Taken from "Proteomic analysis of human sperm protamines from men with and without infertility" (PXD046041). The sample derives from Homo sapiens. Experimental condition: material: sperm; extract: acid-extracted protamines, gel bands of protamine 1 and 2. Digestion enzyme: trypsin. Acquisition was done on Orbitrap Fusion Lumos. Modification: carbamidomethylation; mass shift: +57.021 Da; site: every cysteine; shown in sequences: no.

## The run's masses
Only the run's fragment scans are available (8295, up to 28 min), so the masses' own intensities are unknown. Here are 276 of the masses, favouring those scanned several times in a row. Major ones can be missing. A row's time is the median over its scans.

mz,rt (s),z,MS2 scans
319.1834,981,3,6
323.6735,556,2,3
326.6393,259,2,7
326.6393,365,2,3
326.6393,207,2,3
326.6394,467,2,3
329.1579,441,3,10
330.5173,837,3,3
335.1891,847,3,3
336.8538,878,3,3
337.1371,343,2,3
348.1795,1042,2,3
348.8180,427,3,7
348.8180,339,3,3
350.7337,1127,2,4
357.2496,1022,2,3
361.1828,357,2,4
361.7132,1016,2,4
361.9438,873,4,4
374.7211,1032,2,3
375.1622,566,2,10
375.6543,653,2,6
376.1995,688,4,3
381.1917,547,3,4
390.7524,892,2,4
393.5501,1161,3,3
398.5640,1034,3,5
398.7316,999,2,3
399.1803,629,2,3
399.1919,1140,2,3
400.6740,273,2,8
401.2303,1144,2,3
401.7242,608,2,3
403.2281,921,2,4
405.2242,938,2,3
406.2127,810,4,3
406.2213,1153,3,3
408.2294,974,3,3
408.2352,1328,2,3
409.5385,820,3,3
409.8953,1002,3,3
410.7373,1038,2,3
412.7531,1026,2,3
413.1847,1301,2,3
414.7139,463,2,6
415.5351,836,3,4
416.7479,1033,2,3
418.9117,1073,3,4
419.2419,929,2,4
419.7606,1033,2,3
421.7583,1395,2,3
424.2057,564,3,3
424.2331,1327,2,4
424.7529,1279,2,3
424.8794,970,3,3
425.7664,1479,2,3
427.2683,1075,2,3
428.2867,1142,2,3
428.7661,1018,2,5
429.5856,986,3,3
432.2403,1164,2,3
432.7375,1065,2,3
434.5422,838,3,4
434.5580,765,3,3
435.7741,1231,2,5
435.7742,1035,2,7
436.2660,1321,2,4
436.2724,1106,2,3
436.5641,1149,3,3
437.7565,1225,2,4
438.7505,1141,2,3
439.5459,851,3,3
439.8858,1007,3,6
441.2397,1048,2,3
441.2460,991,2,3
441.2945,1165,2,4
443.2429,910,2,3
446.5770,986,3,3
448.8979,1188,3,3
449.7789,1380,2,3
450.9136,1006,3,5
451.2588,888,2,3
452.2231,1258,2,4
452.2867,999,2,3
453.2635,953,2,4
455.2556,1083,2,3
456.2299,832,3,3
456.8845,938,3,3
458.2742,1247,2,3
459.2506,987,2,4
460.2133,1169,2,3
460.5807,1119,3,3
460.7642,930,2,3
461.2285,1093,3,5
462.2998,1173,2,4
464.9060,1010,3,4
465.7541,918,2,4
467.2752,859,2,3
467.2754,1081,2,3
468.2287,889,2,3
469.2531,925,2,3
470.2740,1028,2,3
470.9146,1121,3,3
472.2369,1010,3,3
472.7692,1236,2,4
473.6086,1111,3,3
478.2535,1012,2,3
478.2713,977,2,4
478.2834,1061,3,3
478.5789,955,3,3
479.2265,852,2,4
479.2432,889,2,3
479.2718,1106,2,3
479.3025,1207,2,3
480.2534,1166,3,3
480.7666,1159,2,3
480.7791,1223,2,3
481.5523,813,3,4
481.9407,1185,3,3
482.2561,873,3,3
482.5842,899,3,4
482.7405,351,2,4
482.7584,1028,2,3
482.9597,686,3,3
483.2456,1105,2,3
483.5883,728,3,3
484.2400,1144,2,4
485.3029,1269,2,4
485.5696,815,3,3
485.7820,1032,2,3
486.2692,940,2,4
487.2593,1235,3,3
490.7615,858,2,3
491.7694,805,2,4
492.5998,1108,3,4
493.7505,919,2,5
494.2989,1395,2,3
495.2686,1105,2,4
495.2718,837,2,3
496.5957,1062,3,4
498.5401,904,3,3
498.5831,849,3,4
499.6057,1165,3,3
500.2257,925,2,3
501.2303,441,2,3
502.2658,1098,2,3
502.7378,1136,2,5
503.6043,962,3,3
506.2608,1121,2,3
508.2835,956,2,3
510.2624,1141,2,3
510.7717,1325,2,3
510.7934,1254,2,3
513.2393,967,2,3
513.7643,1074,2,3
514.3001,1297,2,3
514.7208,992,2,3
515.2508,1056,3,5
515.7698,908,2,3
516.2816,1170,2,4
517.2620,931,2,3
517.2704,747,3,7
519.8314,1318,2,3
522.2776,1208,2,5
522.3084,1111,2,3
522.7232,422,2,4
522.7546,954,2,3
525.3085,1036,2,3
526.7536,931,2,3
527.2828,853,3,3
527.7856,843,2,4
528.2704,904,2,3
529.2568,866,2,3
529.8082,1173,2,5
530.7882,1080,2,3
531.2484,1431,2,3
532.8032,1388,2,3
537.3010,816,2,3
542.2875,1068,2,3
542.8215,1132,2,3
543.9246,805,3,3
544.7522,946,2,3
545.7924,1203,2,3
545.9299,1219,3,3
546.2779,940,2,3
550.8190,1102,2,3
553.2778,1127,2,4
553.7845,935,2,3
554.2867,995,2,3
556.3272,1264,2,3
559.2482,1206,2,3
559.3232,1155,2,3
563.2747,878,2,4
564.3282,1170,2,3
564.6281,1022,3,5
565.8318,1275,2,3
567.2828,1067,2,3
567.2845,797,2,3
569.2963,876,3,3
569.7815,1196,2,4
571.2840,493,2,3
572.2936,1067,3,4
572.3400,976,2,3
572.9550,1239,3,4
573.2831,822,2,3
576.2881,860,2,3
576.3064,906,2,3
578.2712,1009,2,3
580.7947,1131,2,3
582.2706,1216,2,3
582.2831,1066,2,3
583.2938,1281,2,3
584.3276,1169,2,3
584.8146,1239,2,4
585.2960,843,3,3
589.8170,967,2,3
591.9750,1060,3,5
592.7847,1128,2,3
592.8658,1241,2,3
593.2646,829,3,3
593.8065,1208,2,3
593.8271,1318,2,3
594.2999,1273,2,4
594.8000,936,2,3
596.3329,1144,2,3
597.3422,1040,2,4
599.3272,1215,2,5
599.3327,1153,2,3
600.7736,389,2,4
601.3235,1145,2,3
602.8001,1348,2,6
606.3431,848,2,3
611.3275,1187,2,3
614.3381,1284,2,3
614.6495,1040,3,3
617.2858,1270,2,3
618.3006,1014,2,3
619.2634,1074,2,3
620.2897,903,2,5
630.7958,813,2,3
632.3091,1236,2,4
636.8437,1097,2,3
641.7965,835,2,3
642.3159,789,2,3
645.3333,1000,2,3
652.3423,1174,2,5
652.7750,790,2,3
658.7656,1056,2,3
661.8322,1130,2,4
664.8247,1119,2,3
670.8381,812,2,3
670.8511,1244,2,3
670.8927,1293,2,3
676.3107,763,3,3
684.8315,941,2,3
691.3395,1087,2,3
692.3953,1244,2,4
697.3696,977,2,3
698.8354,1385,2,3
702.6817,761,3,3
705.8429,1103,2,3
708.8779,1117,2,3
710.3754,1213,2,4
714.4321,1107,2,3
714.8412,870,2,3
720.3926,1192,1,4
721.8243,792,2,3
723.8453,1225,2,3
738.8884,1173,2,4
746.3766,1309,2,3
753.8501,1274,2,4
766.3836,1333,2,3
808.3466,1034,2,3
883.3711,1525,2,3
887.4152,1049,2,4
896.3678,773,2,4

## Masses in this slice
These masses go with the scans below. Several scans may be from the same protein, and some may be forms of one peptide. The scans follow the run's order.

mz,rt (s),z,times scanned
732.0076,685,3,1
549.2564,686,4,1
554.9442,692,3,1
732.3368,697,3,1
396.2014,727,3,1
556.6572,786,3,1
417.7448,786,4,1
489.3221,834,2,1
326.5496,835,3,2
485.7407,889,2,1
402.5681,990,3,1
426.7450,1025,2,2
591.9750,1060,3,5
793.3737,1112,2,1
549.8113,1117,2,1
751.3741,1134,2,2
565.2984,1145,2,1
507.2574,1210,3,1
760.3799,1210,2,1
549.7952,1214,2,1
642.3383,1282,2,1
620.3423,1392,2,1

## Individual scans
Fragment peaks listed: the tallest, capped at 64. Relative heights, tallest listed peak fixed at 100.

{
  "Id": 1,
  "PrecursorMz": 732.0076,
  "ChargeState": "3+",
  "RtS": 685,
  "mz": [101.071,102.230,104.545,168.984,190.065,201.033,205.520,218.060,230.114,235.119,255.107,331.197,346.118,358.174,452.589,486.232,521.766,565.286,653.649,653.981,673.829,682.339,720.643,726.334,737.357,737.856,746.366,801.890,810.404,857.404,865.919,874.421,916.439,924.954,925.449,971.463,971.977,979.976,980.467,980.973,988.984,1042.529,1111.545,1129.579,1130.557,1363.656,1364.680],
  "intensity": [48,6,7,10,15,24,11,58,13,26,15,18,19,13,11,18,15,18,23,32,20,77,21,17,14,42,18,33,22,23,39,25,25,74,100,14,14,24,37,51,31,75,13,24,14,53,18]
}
Assigned peaks:
  331.197 y3 +PSK
  1042.529 y9
  521.766 y9++
  565.286 y10++ +S
  1363.656 y12 +PH
  682.339 y12++
  746.366 y13++ +Q
  810.404 y14++ +Q
  874.421 y15++ +Q
  924.954 y16++ +T
  988.984 y17++ +Q
  218.060 b2 +GC
  346.118 b3 +Q
  1111.545 y10-H2O
  673.829 y12-NH3++
  737.357 y13-H2O++
  737.856 y13-NH3++
  801.890 y14-NH3++
  865.919 y15-NH3++
  916.439 y16-NH3++
  979.976 y17-H2O++
  980.467 y17-NH3++
  190.065 a2
  726.334 p-NH3+++
  230.114 internal QT
  235.119 internal PH
  358.174 internal QTQ
  486.232 internal QTQQ
  101.071 Imm-Q
  925.449 y16++ iso1
  980.973 y17-NH3++ iso1
Assignment: GCQTQQQPHSPQNESRPSK (almost certain)

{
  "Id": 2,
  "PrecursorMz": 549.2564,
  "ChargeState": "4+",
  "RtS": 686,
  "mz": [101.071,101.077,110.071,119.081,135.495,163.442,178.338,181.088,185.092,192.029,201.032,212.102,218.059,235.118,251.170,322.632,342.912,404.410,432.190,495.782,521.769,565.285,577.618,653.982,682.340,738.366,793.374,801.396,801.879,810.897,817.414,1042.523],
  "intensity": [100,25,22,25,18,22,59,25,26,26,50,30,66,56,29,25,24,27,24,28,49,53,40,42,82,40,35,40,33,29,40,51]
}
Same neutral mass as scan 1, at another charge and at about the same time. The peaks in common include scan 1's b2, y9, y9++, y10++ and y12++.
Assigned peaks:
  817.414 y7
  1042.523 y9 +PQ
  521.769 y9++
  565.285 y10++ +S
  682.340 y12++ +PH
  218.059 b2 +GC
  801.396 y14-H2O++
  801.879 y14-NH3++
  101.071 Imm-Q
  110.071 Imm-H
Assignment: GCQTQQQPHSPQNESRPSK (highly likely)

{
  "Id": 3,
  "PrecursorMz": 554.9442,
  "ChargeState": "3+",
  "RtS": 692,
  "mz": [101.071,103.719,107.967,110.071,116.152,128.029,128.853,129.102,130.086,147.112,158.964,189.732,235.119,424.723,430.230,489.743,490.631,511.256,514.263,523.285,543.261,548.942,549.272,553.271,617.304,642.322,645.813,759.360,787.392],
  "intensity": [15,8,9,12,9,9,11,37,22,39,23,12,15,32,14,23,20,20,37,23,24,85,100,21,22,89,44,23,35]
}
Assigned peaks:
  147.112 y1 +K
  430.230 y4 +GPE
  787.392 y7 +TQQ
  511.256 y9++ +PH
  514.263 b4
  642.322 b5 +Q
  553.271 b9++
  617.304 b10++ +Q
  645.813 b11++ +G
  129.102 y1-H2O
  130.086 y1-NH3
  548.942 p-H2O+++
  549.272 p-NH3+++
  235.119 internal PH
  101.071 Imm-Q
  110.071 Imm-H
Assignment: REVEQPHTQQGPEK (almost certain)

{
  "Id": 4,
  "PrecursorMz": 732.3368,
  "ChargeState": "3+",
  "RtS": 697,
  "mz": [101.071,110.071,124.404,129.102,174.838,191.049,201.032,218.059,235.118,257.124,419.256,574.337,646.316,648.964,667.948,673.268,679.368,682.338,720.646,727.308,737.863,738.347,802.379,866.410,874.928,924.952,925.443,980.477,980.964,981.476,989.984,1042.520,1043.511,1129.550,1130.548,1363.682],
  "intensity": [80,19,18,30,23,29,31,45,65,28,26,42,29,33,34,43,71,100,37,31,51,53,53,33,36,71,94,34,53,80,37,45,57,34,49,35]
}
Assigned peaks:
  574.337 y5
  1042.520 y9
  1129.550 y10 +S
  1363.682 y12 +PH
  682.338 y12++
  874.928 y15++ +Q[Deamidated]QQ
  925.443 y16++ +T
  218.059 b2 +GC
  129.102 y1-H2O
  737.863 y13-NH3++
  866.410 y15-NH3++
  980.477 y17-H2O++
  980.964 y17-NH3++
  101.071 Imm-Q
  110.071 Imm-H
Assignment: GCQTQ[Deamidated]QQPHSPQNESRPSK (less likely); else GCQTQQQ[Deamidated]PHSPQNESRPSK (less likely); else GCQTQQ[Deamidated]QPHSPQNESRPSK (less likely)

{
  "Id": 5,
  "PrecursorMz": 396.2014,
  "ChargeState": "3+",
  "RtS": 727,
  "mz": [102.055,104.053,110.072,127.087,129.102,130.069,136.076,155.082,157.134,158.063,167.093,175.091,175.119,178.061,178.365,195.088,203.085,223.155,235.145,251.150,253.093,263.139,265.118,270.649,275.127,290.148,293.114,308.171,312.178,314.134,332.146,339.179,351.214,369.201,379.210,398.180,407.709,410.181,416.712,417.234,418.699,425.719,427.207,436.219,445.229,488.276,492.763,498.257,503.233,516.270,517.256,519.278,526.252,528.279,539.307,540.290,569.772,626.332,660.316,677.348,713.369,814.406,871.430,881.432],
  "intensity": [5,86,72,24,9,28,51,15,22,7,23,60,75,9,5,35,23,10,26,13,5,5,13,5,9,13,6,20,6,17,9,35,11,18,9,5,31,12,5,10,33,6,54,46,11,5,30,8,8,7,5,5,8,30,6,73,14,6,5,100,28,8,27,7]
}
Assigned peaks:
  175.119 y1 +R
  290.148 y2 +D
  427.207 y3 +H
  540.290 y4 +I
  270.649 y4++
  677.348 y5 +H
  339.179 y5++
  814.406 y6 +H
  407.709 y6++
  871.430 y7 +G
  436.219 y7++
  492.763 y8++ +I
  528.279 y9++ +A
  203.085 b2 +MA
  410.181 y3-NH3
  660.316 y5-NH3
  519.278 y9-H2O++
  175.091 a2
  167.093 internal GH-CO
  195.088 internal GH
  223.155 internal HI-CO
  251.150 internal HI
  253.093 internal HD
  275.127 internal HH
  308.171 internal IGH
  332.146 internal GHH
  379.210 internal AIGH
  445.229 internal IGHH
  104.053 Imm-M
  110.072 Imm-H
Assignment: MAIGHHIHDR (almost certain)

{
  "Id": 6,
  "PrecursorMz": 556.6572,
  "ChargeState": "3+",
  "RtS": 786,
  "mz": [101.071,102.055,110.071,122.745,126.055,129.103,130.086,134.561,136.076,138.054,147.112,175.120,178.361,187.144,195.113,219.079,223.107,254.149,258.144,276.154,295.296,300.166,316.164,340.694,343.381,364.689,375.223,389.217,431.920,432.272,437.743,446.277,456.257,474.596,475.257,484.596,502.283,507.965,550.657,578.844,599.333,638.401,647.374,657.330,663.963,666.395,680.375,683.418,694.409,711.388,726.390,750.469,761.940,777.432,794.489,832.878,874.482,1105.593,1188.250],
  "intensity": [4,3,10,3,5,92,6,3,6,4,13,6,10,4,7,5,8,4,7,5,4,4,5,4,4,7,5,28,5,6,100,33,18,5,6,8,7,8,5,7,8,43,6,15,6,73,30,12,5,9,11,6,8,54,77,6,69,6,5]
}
Assigned peaks:
  147.112 y1 +K
  276.154 y2 +E
  375.223 y3 +V
  680.375 y6 +PAH
  340.694 y6++
  777.432 y7 +P
  389.217 y7++
  874.482 y8 +P
  437.743 y8++
  456.257 b4
  666.395 b6 +PI
  794.489 b7 +K
  446.277 b8++ +P
  578.844 b11++ +PPA
  647.374 b12++ +H
  129.103 y1-H2O
  130.086 y1-NH3
  258.144 y2-H2O
  638.401 a6
  550.657 p-H2O+++
  195.113 internal PP
  599.333 internal PPPAHV
  102.055 Imm-E
  110.071 Imm-H
Assignment: RPTTPIKPPPAHVEK (almost certain)

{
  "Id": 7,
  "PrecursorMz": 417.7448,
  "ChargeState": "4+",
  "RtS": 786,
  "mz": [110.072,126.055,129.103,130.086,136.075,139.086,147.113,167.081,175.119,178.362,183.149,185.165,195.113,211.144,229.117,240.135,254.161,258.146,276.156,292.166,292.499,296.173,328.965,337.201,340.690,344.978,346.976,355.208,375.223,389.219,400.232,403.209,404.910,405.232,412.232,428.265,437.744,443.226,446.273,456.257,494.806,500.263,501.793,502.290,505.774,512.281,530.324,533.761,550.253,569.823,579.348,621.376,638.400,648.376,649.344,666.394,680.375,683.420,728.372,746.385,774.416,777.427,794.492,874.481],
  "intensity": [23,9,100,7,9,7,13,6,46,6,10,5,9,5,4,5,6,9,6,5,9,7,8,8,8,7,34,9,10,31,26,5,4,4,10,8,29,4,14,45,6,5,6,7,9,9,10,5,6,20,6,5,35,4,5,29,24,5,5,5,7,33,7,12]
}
Same neutral mass as scan 6, at another charge and at about the same time. The peaks in common include that scan's y2, y3, y6, y6++, y7, y7++, y8 and y8++.
Assigned peaks:
  147.113 y1 +K
  276.156 y2 +E
  375.223 y3 +V
  512.281 y4 +H
  292.166 y5++ +A
  195.113 y5+++
  680.375 y6 +P
  340.690 y6++
  777.427 y7 +P
  389.219 y7++
  874.481 y8 +P
  437.744 y8++
  501.793 y9++ +K
  404.910 y11+++ +PI
  254.161 b2 +RP
  355.208 b3 +T
  456.257 b4 +T
  666.394 b6 +PI
  794.492 b7 +K
  446.273 b8++ +P
  494.806 b9++ +P
  129.103 y1-H2O
  130.086 y1-NH3
  258.146 y2-H2O
  337.201 b3-H2O
  648.376 b6-H2O
  428.265 a4
  638.400 a6
  183.149 internal PI-CO
  211.144 internal PI
  229.117 internal VE
  403.209 internal PPAH
  500.263 internal PPPAH
  110.072 Imm-H
  502.290 y9++ iso1
Assignment: RPTTPIKPPPAHVEK (almost certain)

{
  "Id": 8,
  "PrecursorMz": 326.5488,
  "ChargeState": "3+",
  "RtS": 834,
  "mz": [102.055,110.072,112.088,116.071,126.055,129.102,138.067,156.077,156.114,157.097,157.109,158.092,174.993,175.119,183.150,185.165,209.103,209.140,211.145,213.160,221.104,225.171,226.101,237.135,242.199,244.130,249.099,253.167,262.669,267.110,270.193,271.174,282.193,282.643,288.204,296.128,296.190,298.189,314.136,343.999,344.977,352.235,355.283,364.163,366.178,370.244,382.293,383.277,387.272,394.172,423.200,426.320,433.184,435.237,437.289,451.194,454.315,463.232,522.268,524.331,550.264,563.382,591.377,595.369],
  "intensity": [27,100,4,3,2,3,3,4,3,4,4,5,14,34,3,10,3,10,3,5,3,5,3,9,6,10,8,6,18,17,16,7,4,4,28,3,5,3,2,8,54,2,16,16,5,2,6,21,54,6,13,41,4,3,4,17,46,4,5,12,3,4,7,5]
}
Assigned peaks:
  175.119 y1 +R
  288.204 y2 +I
  387.272 y3 +V
  524.331 y4 +H
  262.669 y4++
  595.369 y5 +A
  298.189 y5++
  270.193 b2 +RL
  383.277 b3 +I
  454.315 b4 +A
  591.377 b5 +H
  296.190 b5++
  157.109 y1-H2O
  158.092 y1-NH3
  271.174 y2-NH3
  370.244 y3-NH3
  253.167 b2-NH3
  437.289 b4-NH3
  242.199 a2
  355.283 a3
  426.320 a4
  563.382 a5
  185.165 internal VI-CO
  209.103 internal AH
  209.140 internal HV-CO
  213.160 internal VI
  237.135 internal HV
  110.072 Imm-H
  112.088 Imm-R-NH3
Assignment: RLIAHVIR (almost certain)

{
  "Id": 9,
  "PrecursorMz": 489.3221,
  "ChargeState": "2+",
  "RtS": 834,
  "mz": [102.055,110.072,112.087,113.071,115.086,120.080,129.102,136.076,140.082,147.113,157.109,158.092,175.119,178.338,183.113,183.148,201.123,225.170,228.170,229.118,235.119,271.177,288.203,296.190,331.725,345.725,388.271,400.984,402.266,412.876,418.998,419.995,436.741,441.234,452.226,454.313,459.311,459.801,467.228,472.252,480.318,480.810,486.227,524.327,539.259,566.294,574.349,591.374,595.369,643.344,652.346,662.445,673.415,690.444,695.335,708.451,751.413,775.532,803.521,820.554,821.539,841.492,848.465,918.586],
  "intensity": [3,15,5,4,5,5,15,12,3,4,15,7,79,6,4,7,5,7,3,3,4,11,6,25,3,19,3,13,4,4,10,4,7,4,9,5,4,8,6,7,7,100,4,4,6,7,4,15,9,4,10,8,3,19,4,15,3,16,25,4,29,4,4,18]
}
Same neutral mass as scan 8, at another charge and at about the same time. The peaks in common include that scan's b4, b5, b5++, y1, y2, y4 and y5.
Assigned peaks:
  175.119 y1 +R
  288.203 y2 +I
  524.327 y4 +HV
  595.369 y5 +A
  708.451 y6 +I
  821.539 y7 +L
  454.313 b4
  591.374 b5 +H
  296.190 b5++
  690.444 b6 +V
  345.725 b6++
  803.521 b7 +I
  402.266 b7++
  157.109 y1-H2O
  158.092 y1-NH3
  271.177 y2-NH3
  574.349 b5-NH3
  673.415 b6-NH3
  662.445 a6
  775.532 a7
  480.318 p-H2O++
  480.810 p-NH3++
  110.072 Imm-H
  112.087 Imm-R-NH3
Assignment: RLIAHVIR (almost certain)

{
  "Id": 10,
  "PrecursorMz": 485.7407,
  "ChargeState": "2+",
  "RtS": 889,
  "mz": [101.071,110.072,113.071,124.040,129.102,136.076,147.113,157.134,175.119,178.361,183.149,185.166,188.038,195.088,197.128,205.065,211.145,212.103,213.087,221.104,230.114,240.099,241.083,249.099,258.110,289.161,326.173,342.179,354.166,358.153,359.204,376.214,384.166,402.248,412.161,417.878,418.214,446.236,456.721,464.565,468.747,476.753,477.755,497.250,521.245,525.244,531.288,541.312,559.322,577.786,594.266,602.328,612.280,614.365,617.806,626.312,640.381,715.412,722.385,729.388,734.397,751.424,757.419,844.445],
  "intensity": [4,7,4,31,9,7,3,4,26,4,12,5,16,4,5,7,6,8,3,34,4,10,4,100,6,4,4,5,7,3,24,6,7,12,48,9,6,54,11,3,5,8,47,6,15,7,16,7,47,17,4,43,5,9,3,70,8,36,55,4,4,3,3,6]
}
Assigned peaks:
  175.119 y1 +R
  359.204 y3 +PS
  446.236 y4 +S
  559.322 y5 +L
  722.385 y6 +Y
  249.099 b2 +[Gln->pyro-Glu]-QH
  412.161 b3 +Y
  525.244 b4 +L
  612.280 b5 +S
  342.179 y3-NH3
  541.312 y5-H2O
  594.266 b5-H2O
  221.104 a2
  384.166 a3
  497.250 a4
  101.071 Imm-Q
  110.072 Imm-H
  136.076 Imm-Y
Assignment: [Gln->pyro-Glu]-QHYLSPSR (almost certain)

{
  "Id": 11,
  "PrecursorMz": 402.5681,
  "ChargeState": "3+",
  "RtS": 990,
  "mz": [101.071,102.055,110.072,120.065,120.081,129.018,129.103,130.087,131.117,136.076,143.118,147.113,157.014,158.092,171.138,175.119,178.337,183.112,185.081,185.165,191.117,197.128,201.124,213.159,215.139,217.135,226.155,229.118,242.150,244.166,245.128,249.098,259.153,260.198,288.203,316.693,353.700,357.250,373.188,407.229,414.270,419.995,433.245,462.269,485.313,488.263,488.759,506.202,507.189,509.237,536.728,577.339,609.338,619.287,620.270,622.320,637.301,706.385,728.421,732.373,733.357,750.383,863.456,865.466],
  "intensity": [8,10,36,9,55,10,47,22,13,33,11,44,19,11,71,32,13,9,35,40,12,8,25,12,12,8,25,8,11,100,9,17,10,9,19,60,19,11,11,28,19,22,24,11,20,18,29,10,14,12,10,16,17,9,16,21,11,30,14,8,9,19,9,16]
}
Assigned peaks:
  147.113 y1 +K
  244.166 y2 +P
  357.250 y3 +L
  728.421 y6 +EEL
  433.245 y7++ +H
  213.159 b2 +VL
  129.103 y1-H2O
  130.087 y1-NH3
  226.155 y2-H2O
  488.263 y8-H2O++
  488.759 y8-NH3++
  185.165 a2
  509.237 internal HEEL
  101.071 Imm-Q
  102.055 Imm-E
  110.072 Imm-H
Assignment: VLQHEELLPK (almost certain)

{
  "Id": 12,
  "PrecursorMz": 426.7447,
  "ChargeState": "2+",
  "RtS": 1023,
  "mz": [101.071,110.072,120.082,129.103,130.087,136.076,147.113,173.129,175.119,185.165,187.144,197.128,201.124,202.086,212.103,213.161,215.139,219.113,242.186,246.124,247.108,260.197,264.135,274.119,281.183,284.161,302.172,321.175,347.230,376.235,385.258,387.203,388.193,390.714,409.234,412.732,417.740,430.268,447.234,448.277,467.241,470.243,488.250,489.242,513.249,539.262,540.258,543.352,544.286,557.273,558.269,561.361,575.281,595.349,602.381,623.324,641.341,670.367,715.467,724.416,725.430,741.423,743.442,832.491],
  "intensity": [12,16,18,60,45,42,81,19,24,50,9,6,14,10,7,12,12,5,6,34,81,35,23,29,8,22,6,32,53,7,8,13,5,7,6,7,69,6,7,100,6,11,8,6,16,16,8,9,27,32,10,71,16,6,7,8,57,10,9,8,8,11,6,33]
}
Assigned peaks:
  147.113 y1 +K
  260.197 y2 +L
  347.230 y3 +S
  448.277 y4 +T
  561.361 y5 +L
  281.183 y5++
  129.103 y1-H2O
  130.087 y1-NH3
  242.186 y2-H2O
  430.268 y4-H2O
  543.352 y5-H2O
  274.119 b2-H2O
  387.203 b3-H2O
  488.250 b4-H2O
  575.281 b5-H2O
  101.071 a1
  264.135 a2
  417.740 p-H2O++
  173.129 internal SL-CO
  187.144 internal LT-CO
  197.128 internal LT-H2O
  201.124 internal SL
  215.139 internal LT
  284.161 internal LTS-H2O
  302.172 internal LTS
  136.076 Imm-Y
Assignment: QYLTSLK (almost certain)

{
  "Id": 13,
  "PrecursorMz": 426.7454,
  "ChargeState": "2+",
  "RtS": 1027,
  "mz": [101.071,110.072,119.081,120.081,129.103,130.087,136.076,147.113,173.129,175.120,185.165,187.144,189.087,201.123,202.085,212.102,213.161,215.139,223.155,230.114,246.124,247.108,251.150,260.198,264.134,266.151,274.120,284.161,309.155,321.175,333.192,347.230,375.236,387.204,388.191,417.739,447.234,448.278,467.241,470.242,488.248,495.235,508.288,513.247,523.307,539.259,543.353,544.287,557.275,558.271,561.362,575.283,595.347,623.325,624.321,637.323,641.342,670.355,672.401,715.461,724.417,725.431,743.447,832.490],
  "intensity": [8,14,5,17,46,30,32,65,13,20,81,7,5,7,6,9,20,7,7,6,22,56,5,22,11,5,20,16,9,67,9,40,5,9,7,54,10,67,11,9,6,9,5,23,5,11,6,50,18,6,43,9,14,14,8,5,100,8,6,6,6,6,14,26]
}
The same precursor as scan 12 and at about the same time. The peaks in common include that scan's y1, y2, y3, y4 and y5.
Assigned peaks:
  147.113 y1 +K
  260.198 y2 +L
  347.230 y3 +S
  448.278 y4 +T
  561.362 y5 +L
  129.103 y1-H2O
  130.087 y1-NH3
  543.353 y5-H2O
  274.120 b2-H2O
  387.204 b3-H2O
  388.191 b3-NH3
  488.248 b4-H2O
  575.283 b5-H2O
  101.071 a1
  264.134 a2
  417.739 p-H2O++
  136.076 Imm-Y
Assignment: QYLTSLK (almost certain)

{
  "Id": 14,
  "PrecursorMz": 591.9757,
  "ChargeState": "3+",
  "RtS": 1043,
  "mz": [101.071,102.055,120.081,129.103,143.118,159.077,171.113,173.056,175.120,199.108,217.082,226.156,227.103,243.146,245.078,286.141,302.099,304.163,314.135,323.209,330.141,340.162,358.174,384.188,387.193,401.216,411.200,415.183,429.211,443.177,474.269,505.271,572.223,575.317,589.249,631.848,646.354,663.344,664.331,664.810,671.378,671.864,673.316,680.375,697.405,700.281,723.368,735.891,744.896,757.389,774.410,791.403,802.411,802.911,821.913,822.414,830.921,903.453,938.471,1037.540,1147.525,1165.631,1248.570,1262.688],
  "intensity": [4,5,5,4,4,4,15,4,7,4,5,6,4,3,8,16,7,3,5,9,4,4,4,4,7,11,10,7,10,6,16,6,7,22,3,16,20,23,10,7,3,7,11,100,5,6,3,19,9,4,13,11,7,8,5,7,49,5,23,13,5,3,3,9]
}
Assigned peaks:
  175.120 y1 +R
  505.271 y4 +TQT
  663.344 y6 +AS
  791.403 y7 +Q
  938.471 y8 +F
  1037.540 y9 +V
  1165.631 y10 +K
  1262.688 y11 +P
  631.848 y11++
  680.375 y12++ +P
  744.896 y13++ +E
  802.411 y14++ +D
  830.921 y15++ +G
  171.113 b2 +IG
  286.141 b3 +D
  415.183 b4 +E
  671.864 y12-NH3++
  735.891 y13-H2O++
  821.913 y15-H2O++
  822.414 y15-NH3++
  143.118 a2
  159.077 internal AS
  173.056 internal GD
  199.108 internal EP-CO
  217.082 internal DE-CO
  226.156 internal PK
  227.103 internal EP
  245.078 internal DE
  302.099 internal GDE
  323.209 internal PPK
  697.405 internal PPKVFQ
  101.071 Imm-Q
  102.055 Imm-E
  120.081 Imm-F
  802.911 y14++ iso1
Assignment: IGDEPPKVFQASTQTR (almost certain)

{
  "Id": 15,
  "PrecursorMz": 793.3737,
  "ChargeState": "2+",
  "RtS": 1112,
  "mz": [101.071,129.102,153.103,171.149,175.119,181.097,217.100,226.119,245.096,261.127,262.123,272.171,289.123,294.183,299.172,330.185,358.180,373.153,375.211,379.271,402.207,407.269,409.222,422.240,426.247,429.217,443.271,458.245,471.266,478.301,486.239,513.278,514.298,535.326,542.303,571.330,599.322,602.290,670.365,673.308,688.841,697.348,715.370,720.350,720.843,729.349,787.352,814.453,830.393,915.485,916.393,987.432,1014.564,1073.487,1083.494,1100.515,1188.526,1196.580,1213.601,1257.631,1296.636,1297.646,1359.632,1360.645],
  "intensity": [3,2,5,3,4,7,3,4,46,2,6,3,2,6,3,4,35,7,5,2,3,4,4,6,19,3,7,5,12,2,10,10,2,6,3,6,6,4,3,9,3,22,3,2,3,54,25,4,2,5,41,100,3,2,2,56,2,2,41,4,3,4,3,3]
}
Assigned peaks:
  175.119 y1 +R
  272.171 y2 +P
  426.247 y4 +PG
  513.278 y5 +S
  673.308 y6 +C
  787.352 y7 +N
  916.393 y8 +E
  987.432 y9 +A
  1100.515 y10 +L
  1213.601 y11 +L
  1360.645 y12 +M[Oxidation]
  729.349 y13++ +P
  226.119 b3 +GAP
  373.153 b4 +M[Oxidation]
  486.239 b5 +L
  599.322 b6 +L
  670.365 b7 +A
  409.222 y4-NH3
  1083.494 y10-NH3
  1196.580 y11-NH3
  1296.636 y12-CH4SO
  697.348 y13-CH4SO++
  720.350 y13-H2O++
  422.240 b5-CH4SO
  535.326 b6-CH4SO
  101.071 a2
  458.245 a5
  571.330 a6
  217.100 internal PM[Oxidation]-CO
  245.096 internal PM[Oxidation]
  261.127 internal M[Oxidation]L
  358.180 internal PM[Oxidation]L
  429.217 internal APM[Oxidation]L
  471.266 internal PM[Oxidation]LL
  542.303 internal PM[Oxidation]LLA
  1297.646 y12-CH4SO iso1
Assignment: GAPM[Oxidation]LLAENCSPGPR (almost certain)

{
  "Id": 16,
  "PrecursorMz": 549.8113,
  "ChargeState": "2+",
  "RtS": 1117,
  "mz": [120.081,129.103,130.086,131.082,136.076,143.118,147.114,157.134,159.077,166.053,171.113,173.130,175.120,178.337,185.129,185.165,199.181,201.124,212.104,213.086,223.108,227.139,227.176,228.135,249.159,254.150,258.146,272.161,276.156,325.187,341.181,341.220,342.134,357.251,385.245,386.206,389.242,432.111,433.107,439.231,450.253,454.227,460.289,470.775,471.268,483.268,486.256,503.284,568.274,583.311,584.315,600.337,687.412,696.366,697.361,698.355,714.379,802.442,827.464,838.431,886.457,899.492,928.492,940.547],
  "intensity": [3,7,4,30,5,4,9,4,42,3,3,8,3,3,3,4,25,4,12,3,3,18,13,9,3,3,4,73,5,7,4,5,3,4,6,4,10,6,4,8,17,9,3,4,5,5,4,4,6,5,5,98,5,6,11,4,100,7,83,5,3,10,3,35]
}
Assigned peaks:
  147.114 y1 +K
  276.156 y2 +E
  389.242 y3 +L
  503.284 y4 +N
  600.337 y5 +P
  714.379 y6 +N
  827.464 y7 +L
  940.547 y8 +L
  470.775 y8++
  159.077 b2 +SA
  272.161 b3 +L
  385.245 b4 +L
  129.103 y1-H2O
  130.086 y1-NH3
  258.146 y2-H2O
  486.256 y4-NH3
  583.311 y5-NH3
  696.366 y6-H2O
  254.150 b3-H2O
  131.082 a2
  357.251 a4
  157.134 internal AL-CO
  185.129 internal AL
  199.181 internal LL-CO
  212.104 internal NP
  227.176 internal LL
  228.135 internal LN
  325.187 internal LNP
  341.220 internal LLN
  439.231 internal LNPN
Assignment: SALLNPNLEK (almost certain)

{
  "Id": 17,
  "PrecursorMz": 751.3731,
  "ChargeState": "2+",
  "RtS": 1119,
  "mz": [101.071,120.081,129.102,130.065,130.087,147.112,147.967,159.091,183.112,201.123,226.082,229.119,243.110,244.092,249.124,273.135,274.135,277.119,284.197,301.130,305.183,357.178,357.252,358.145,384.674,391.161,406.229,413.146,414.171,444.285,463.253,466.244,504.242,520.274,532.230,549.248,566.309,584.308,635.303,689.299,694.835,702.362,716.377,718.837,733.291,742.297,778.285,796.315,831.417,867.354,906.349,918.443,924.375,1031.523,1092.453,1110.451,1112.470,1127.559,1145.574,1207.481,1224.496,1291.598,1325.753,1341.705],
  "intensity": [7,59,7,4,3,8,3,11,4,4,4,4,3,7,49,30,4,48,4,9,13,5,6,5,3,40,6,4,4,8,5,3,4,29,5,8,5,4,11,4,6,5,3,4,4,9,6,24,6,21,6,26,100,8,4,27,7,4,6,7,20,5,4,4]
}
Assigned peaks:
  147.112 y1 +K
  357.252 y3 +PI
  444.285 y4 +S
  702.362 y6 +EE
  831.417 y7 +E
  918.443 y8 +S
  1031.523 y9 +L
  1145.574 y10 +N
  694.835 y12++ +DQ
  229.119 b2 +LD
  357.178 b3 +Q
  584.308 b5 +NL
  129.102 y1-H2O
  130.087 y1-NH3
  1127.559 y10-H2O
  201.123 a2
  101.071 Imm-Q
Assignment: LDQNLSEEESPIK (highly likely)

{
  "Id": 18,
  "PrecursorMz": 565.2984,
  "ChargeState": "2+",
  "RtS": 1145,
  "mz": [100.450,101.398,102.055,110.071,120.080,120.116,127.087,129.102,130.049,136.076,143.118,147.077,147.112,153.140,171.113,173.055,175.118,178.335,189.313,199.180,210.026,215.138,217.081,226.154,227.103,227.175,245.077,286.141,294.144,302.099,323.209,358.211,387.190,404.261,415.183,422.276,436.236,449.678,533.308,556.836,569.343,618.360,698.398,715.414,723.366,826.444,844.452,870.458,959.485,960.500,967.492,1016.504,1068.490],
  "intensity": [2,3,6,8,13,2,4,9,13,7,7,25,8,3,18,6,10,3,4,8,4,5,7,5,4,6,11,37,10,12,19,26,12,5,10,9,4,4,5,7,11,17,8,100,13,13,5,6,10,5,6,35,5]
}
Compared with scan 14, the neutral mass is about 644.32 Da lighter. Recurring here: scan 14's b2, b3 and b4. Moved by the same mass, divided by the ion's charge: scan 14's y7 to 147.077 (y1 here), y8 to 294.144 (y2 here), y11 to 618.360 (y5 here), y12++ to 358.211 (y6++ here).
Assigned peaks:
  147.077 y1 +Q
  294.144 y2 +F
  618.360 y5 +PKV
  715.414 y6 +P
  358.211 y6++
  844.452 y7 +E
  959.485 y8 +D
  1016.504 y9 +G
  171.113 b2 +IG
  286.141 b3 +D
  415.183 b4 +E
  130.049 y1-NH3
  826.444 y7-H2O
  143.118 a2
  387.190 a4
  173.055 internal GD
  217.081 internal DE-CO
  226.154 internal PK
  227.103 internal EP
  245.077 internal DE
  302.099 internal GDE
  323.209 internal PPK
  422.276 internal PPKV
  569.343 internal PPKVF
  102.055 Imm-E
  120.080 Imm-F
Assignment: IGDEPPKVFQ (almost certain)

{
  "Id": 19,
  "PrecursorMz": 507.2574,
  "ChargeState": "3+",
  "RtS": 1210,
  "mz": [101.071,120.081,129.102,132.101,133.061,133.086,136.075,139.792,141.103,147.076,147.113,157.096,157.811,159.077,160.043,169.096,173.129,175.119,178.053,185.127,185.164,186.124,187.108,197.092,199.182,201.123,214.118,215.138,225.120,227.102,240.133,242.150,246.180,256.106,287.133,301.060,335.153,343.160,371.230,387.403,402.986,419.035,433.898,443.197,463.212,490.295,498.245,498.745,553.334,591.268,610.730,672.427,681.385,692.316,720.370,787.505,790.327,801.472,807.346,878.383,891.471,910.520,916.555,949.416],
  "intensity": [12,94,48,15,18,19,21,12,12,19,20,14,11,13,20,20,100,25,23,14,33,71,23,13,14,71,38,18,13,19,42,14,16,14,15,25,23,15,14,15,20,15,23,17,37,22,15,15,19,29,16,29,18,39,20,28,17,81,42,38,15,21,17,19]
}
Assigned peaks:
  175.119 y1 +R
  335.153 y2 +C
  463.212 y3 +Q
  591.268 y4 +Q
  692.316 y5 +T
  807.346 y6 +D
  878.383 y7 +A
  949.416 y8 +A
  201.123 b2 +TV
  790.327 y6-NH3
  553.334 b6-H2O
  173.129 a2
  371.230 internal ASVL
  101.071 Imm-Q
Assignment: TVASVLAADTQQCR (almost certain)

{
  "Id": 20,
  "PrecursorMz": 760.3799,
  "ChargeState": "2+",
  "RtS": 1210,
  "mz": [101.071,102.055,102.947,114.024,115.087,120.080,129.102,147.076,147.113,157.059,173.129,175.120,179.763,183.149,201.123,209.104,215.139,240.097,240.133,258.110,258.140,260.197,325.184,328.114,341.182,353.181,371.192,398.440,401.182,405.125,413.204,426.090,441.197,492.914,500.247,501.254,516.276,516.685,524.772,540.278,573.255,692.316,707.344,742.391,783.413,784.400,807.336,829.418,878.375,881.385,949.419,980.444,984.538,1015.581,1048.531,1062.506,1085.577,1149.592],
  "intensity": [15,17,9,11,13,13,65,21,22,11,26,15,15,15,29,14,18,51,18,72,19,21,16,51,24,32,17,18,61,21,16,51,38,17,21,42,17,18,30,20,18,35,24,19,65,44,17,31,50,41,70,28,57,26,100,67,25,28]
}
Same neutral mass as scan 19, in a different charge state and at about the same time. The peaks in common include that scan's b2, y1, y5, y6, y7 and y8.
Assigned peaks:
  175.120 y1 +R
  692.316 y5
  807.336 y6 +D
  878.375 y7 +A
  949.419 y8 +A
  1062.506 y9 +L
  201.123 b2 +TV
  573.255 y4-H2O
  341.182 b4-H2O
  173.129 a2
  101.071 Imm-Q
Assignment: TVASVLAADTQQCR (almost certain)

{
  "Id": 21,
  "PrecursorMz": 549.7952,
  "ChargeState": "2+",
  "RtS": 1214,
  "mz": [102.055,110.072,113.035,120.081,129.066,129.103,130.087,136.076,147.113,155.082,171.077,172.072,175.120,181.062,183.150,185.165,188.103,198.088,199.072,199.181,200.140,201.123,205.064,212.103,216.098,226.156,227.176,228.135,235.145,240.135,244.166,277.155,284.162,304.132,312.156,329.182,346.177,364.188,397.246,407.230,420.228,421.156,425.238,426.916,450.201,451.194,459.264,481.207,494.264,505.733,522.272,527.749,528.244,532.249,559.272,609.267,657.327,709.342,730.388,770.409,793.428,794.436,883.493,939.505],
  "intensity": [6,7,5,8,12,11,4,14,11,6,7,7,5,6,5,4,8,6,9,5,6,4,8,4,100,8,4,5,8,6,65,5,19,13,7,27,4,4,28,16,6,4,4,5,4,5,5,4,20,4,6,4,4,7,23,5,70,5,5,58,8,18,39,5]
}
Assigned peaks:
  147.113 y1 +K
  244.166 y2 +P
  407.230 y3 +Y
  494.264 y4 +S
  657.327 y5 +Y
  770.409 y6 +L
  883.493 y7 +L
  216.098 b2 +TN
  329.182 b3 +L
  129.103 y1-H2O
  130.087 y1-NH3
  226.156 y2-H2O
  198.088 b2-H2O
  199.072 b2-NH3
  312.156 b3-NH3
  425.238 b4-NH3
  188.103 a2
  199.181 internal LL-CO
  200.140 internal NL-CO
  227.176 internal LL
  228.135 internal NL
  277.155 internal LY
  346.177 internal LYS-H2O
  364.188 internal LYS
  136.076 Imm-Y
Assignment: TNLLYSYPK (almost certain)

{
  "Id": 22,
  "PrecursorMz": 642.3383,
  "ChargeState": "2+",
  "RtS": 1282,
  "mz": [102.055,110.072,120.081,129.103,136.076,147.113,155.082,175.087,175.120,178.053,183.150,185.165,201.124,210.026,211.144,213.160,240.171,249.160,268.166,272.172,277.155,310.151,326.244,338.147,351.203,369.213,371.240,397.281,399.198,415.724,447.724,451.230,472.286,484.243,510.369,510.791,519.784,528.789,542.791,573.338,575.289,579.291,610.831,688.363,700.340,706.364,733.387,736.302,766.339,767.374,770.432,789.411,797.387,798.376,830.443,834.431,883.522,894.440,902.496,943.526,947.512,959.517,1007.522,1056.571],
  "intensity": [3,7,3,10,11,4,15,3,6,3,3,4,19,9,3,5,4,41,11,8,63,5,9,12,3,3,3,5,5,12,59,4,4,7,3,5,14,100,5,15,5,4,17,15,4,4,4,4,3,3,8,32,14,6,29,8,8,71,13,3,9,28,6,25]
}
Assigned peaks:
  147.113 y1 +K
  700.340 y6
  797.387 y7 +P
  399.198 y7++
  894.440 y8 +P
  447.724 y8++
  1007.522 y9 +I
  277.155 b2 +YL
  129.103 y1-H2O
  733.387 y7-CH4SO
  830.443 y8-CH4SO
  415.724 y8-CH4SO++
  943.526 y9-CH4SO
  249.160 a2
  120.081 Imm-F
  136.076 Imm-Y
Assignment: YLIPPTTGFM[Oxidation]K (almost certain)
Another precursor seems to contribute: DIPGLTDTTVPR/2 at m/z 642.84, with y1 175.120, y2 272.172, y3 371.240, y4 472.286, y5 573.338, y6 688.363, y7 789.411, y8 902.496, y9 959.517, y10 1056.571

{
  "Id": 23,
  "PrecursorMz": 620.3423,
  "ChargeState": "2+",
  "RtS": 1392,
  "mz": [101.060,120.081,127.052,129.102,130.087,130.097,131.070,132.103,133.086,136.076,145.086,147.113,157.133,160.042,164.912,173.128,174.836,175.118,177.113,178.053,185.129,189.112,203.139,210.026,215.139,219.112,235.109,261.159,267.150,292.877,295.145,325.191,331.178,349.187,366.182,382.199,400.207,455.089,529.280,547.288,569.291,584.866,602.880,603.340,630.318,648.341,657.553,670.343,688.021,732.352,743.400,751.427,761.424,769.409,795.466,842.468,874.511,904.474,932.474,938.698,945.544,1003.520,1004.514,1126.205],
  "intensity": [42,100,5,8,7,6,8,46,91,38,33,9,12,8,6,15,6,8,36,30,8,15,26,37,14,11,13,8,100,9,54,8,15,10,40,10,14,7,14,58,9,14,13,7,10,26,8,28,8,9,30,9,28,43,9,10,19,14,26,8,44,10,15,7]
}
Assigned peaks: no assignments
Assignment: no peptide assigned

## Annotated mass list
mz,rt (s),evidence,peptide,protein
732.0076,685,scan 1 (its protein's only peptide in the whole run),GCQTQQQPHSPQNESRPSK,SMCP (rests on one peptide)
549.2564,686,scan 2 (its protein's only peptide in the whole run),GCQTQQQPHSPQNESRPSK,SMCP (rests on one peptide)
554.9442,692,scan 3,REVEQPHTQQGPEK,LRRC37A (or a close relative)
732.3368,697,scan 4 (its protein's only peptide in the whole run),GCQTQ[Deamidated]QQPHSPQNESRPSK (only a guess),"SMCP, if the peptide is right (rests on one peptide)"
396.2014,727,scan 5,MAIGHHIHDR,MLF1
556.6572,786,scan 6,RPTTPIKPPPAHVEK,FSIP2
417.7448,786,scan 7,RPTTPIKPPPAHVEK,FSIP2
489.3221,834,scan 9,RLIAHVIR,LRRC37A (or a close relative)
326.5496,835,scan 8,RLIAHVIR,LRRC37A (or a close relative)
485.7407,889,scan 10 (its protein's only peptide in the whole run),[Gln->pyro-Glu]-QHYLSPSR,EDDM3B (rests on one peptide)
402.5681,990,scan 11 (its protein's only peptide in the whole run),VLQHEELLPK,SPMIP5 (rests on one peptide)
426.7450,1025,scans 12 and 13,QYLTSLK,FSIP2
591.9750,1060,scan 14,IGDEPPKVFQASTQTR,MLF1
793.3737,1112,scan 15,GAPM[Oxidation]LLAENCSPGPR,CIMAP1A
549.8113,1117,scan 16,SALLNPNLEK,LYZL4
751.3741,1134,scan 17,LDQNLSEEESPIK,FSIP2
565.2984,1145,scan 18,IGDEPPKVFQ,MLF1
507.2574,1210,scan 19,TVASVLAADTQQCR,FSIP2
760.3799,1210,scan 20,TVASVLAADTQQCR,FSIP2
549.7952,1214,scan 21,TNLLYSYPK,FSIP2
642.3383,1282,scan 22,YLIPPTTGFM[Oxidation]K,CIMAP1A
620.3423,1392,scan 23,unknown,-

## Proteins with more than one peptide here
- Scans 3, 8 and 9: 2 peptides of Leucine-rich repeat-containing protein 37A (LRRC37A, A6NMS7). These scans cover residues 1212-1225 and 1492-1499 of its 1700 residues. Each could also come from a close relative.
- Scans 5, 14 and 18: 3 peptides of Myeloid leukemia factor 1 (MLF1, P58340). These scans cover residues 116-131 and 154-163 of its 268 residues.
- Scans 6, 7, 12, 13, 17, 19, 20 and 21: 5 peptides of Fibrous sheath-interacting protein 2 (FSIP2, Q5CZC0). These scans cover residues 19-32, 142-148, 594-608, 631-639 and 6508-6520 of its 6907 residues.
- Scans 15 and 22: 2 peptides of Ciliary microtubule associated protein 1A (CIMAP1A, Q96PU9). These scans cover residues 30-40 and 55-69 of its 254 residues.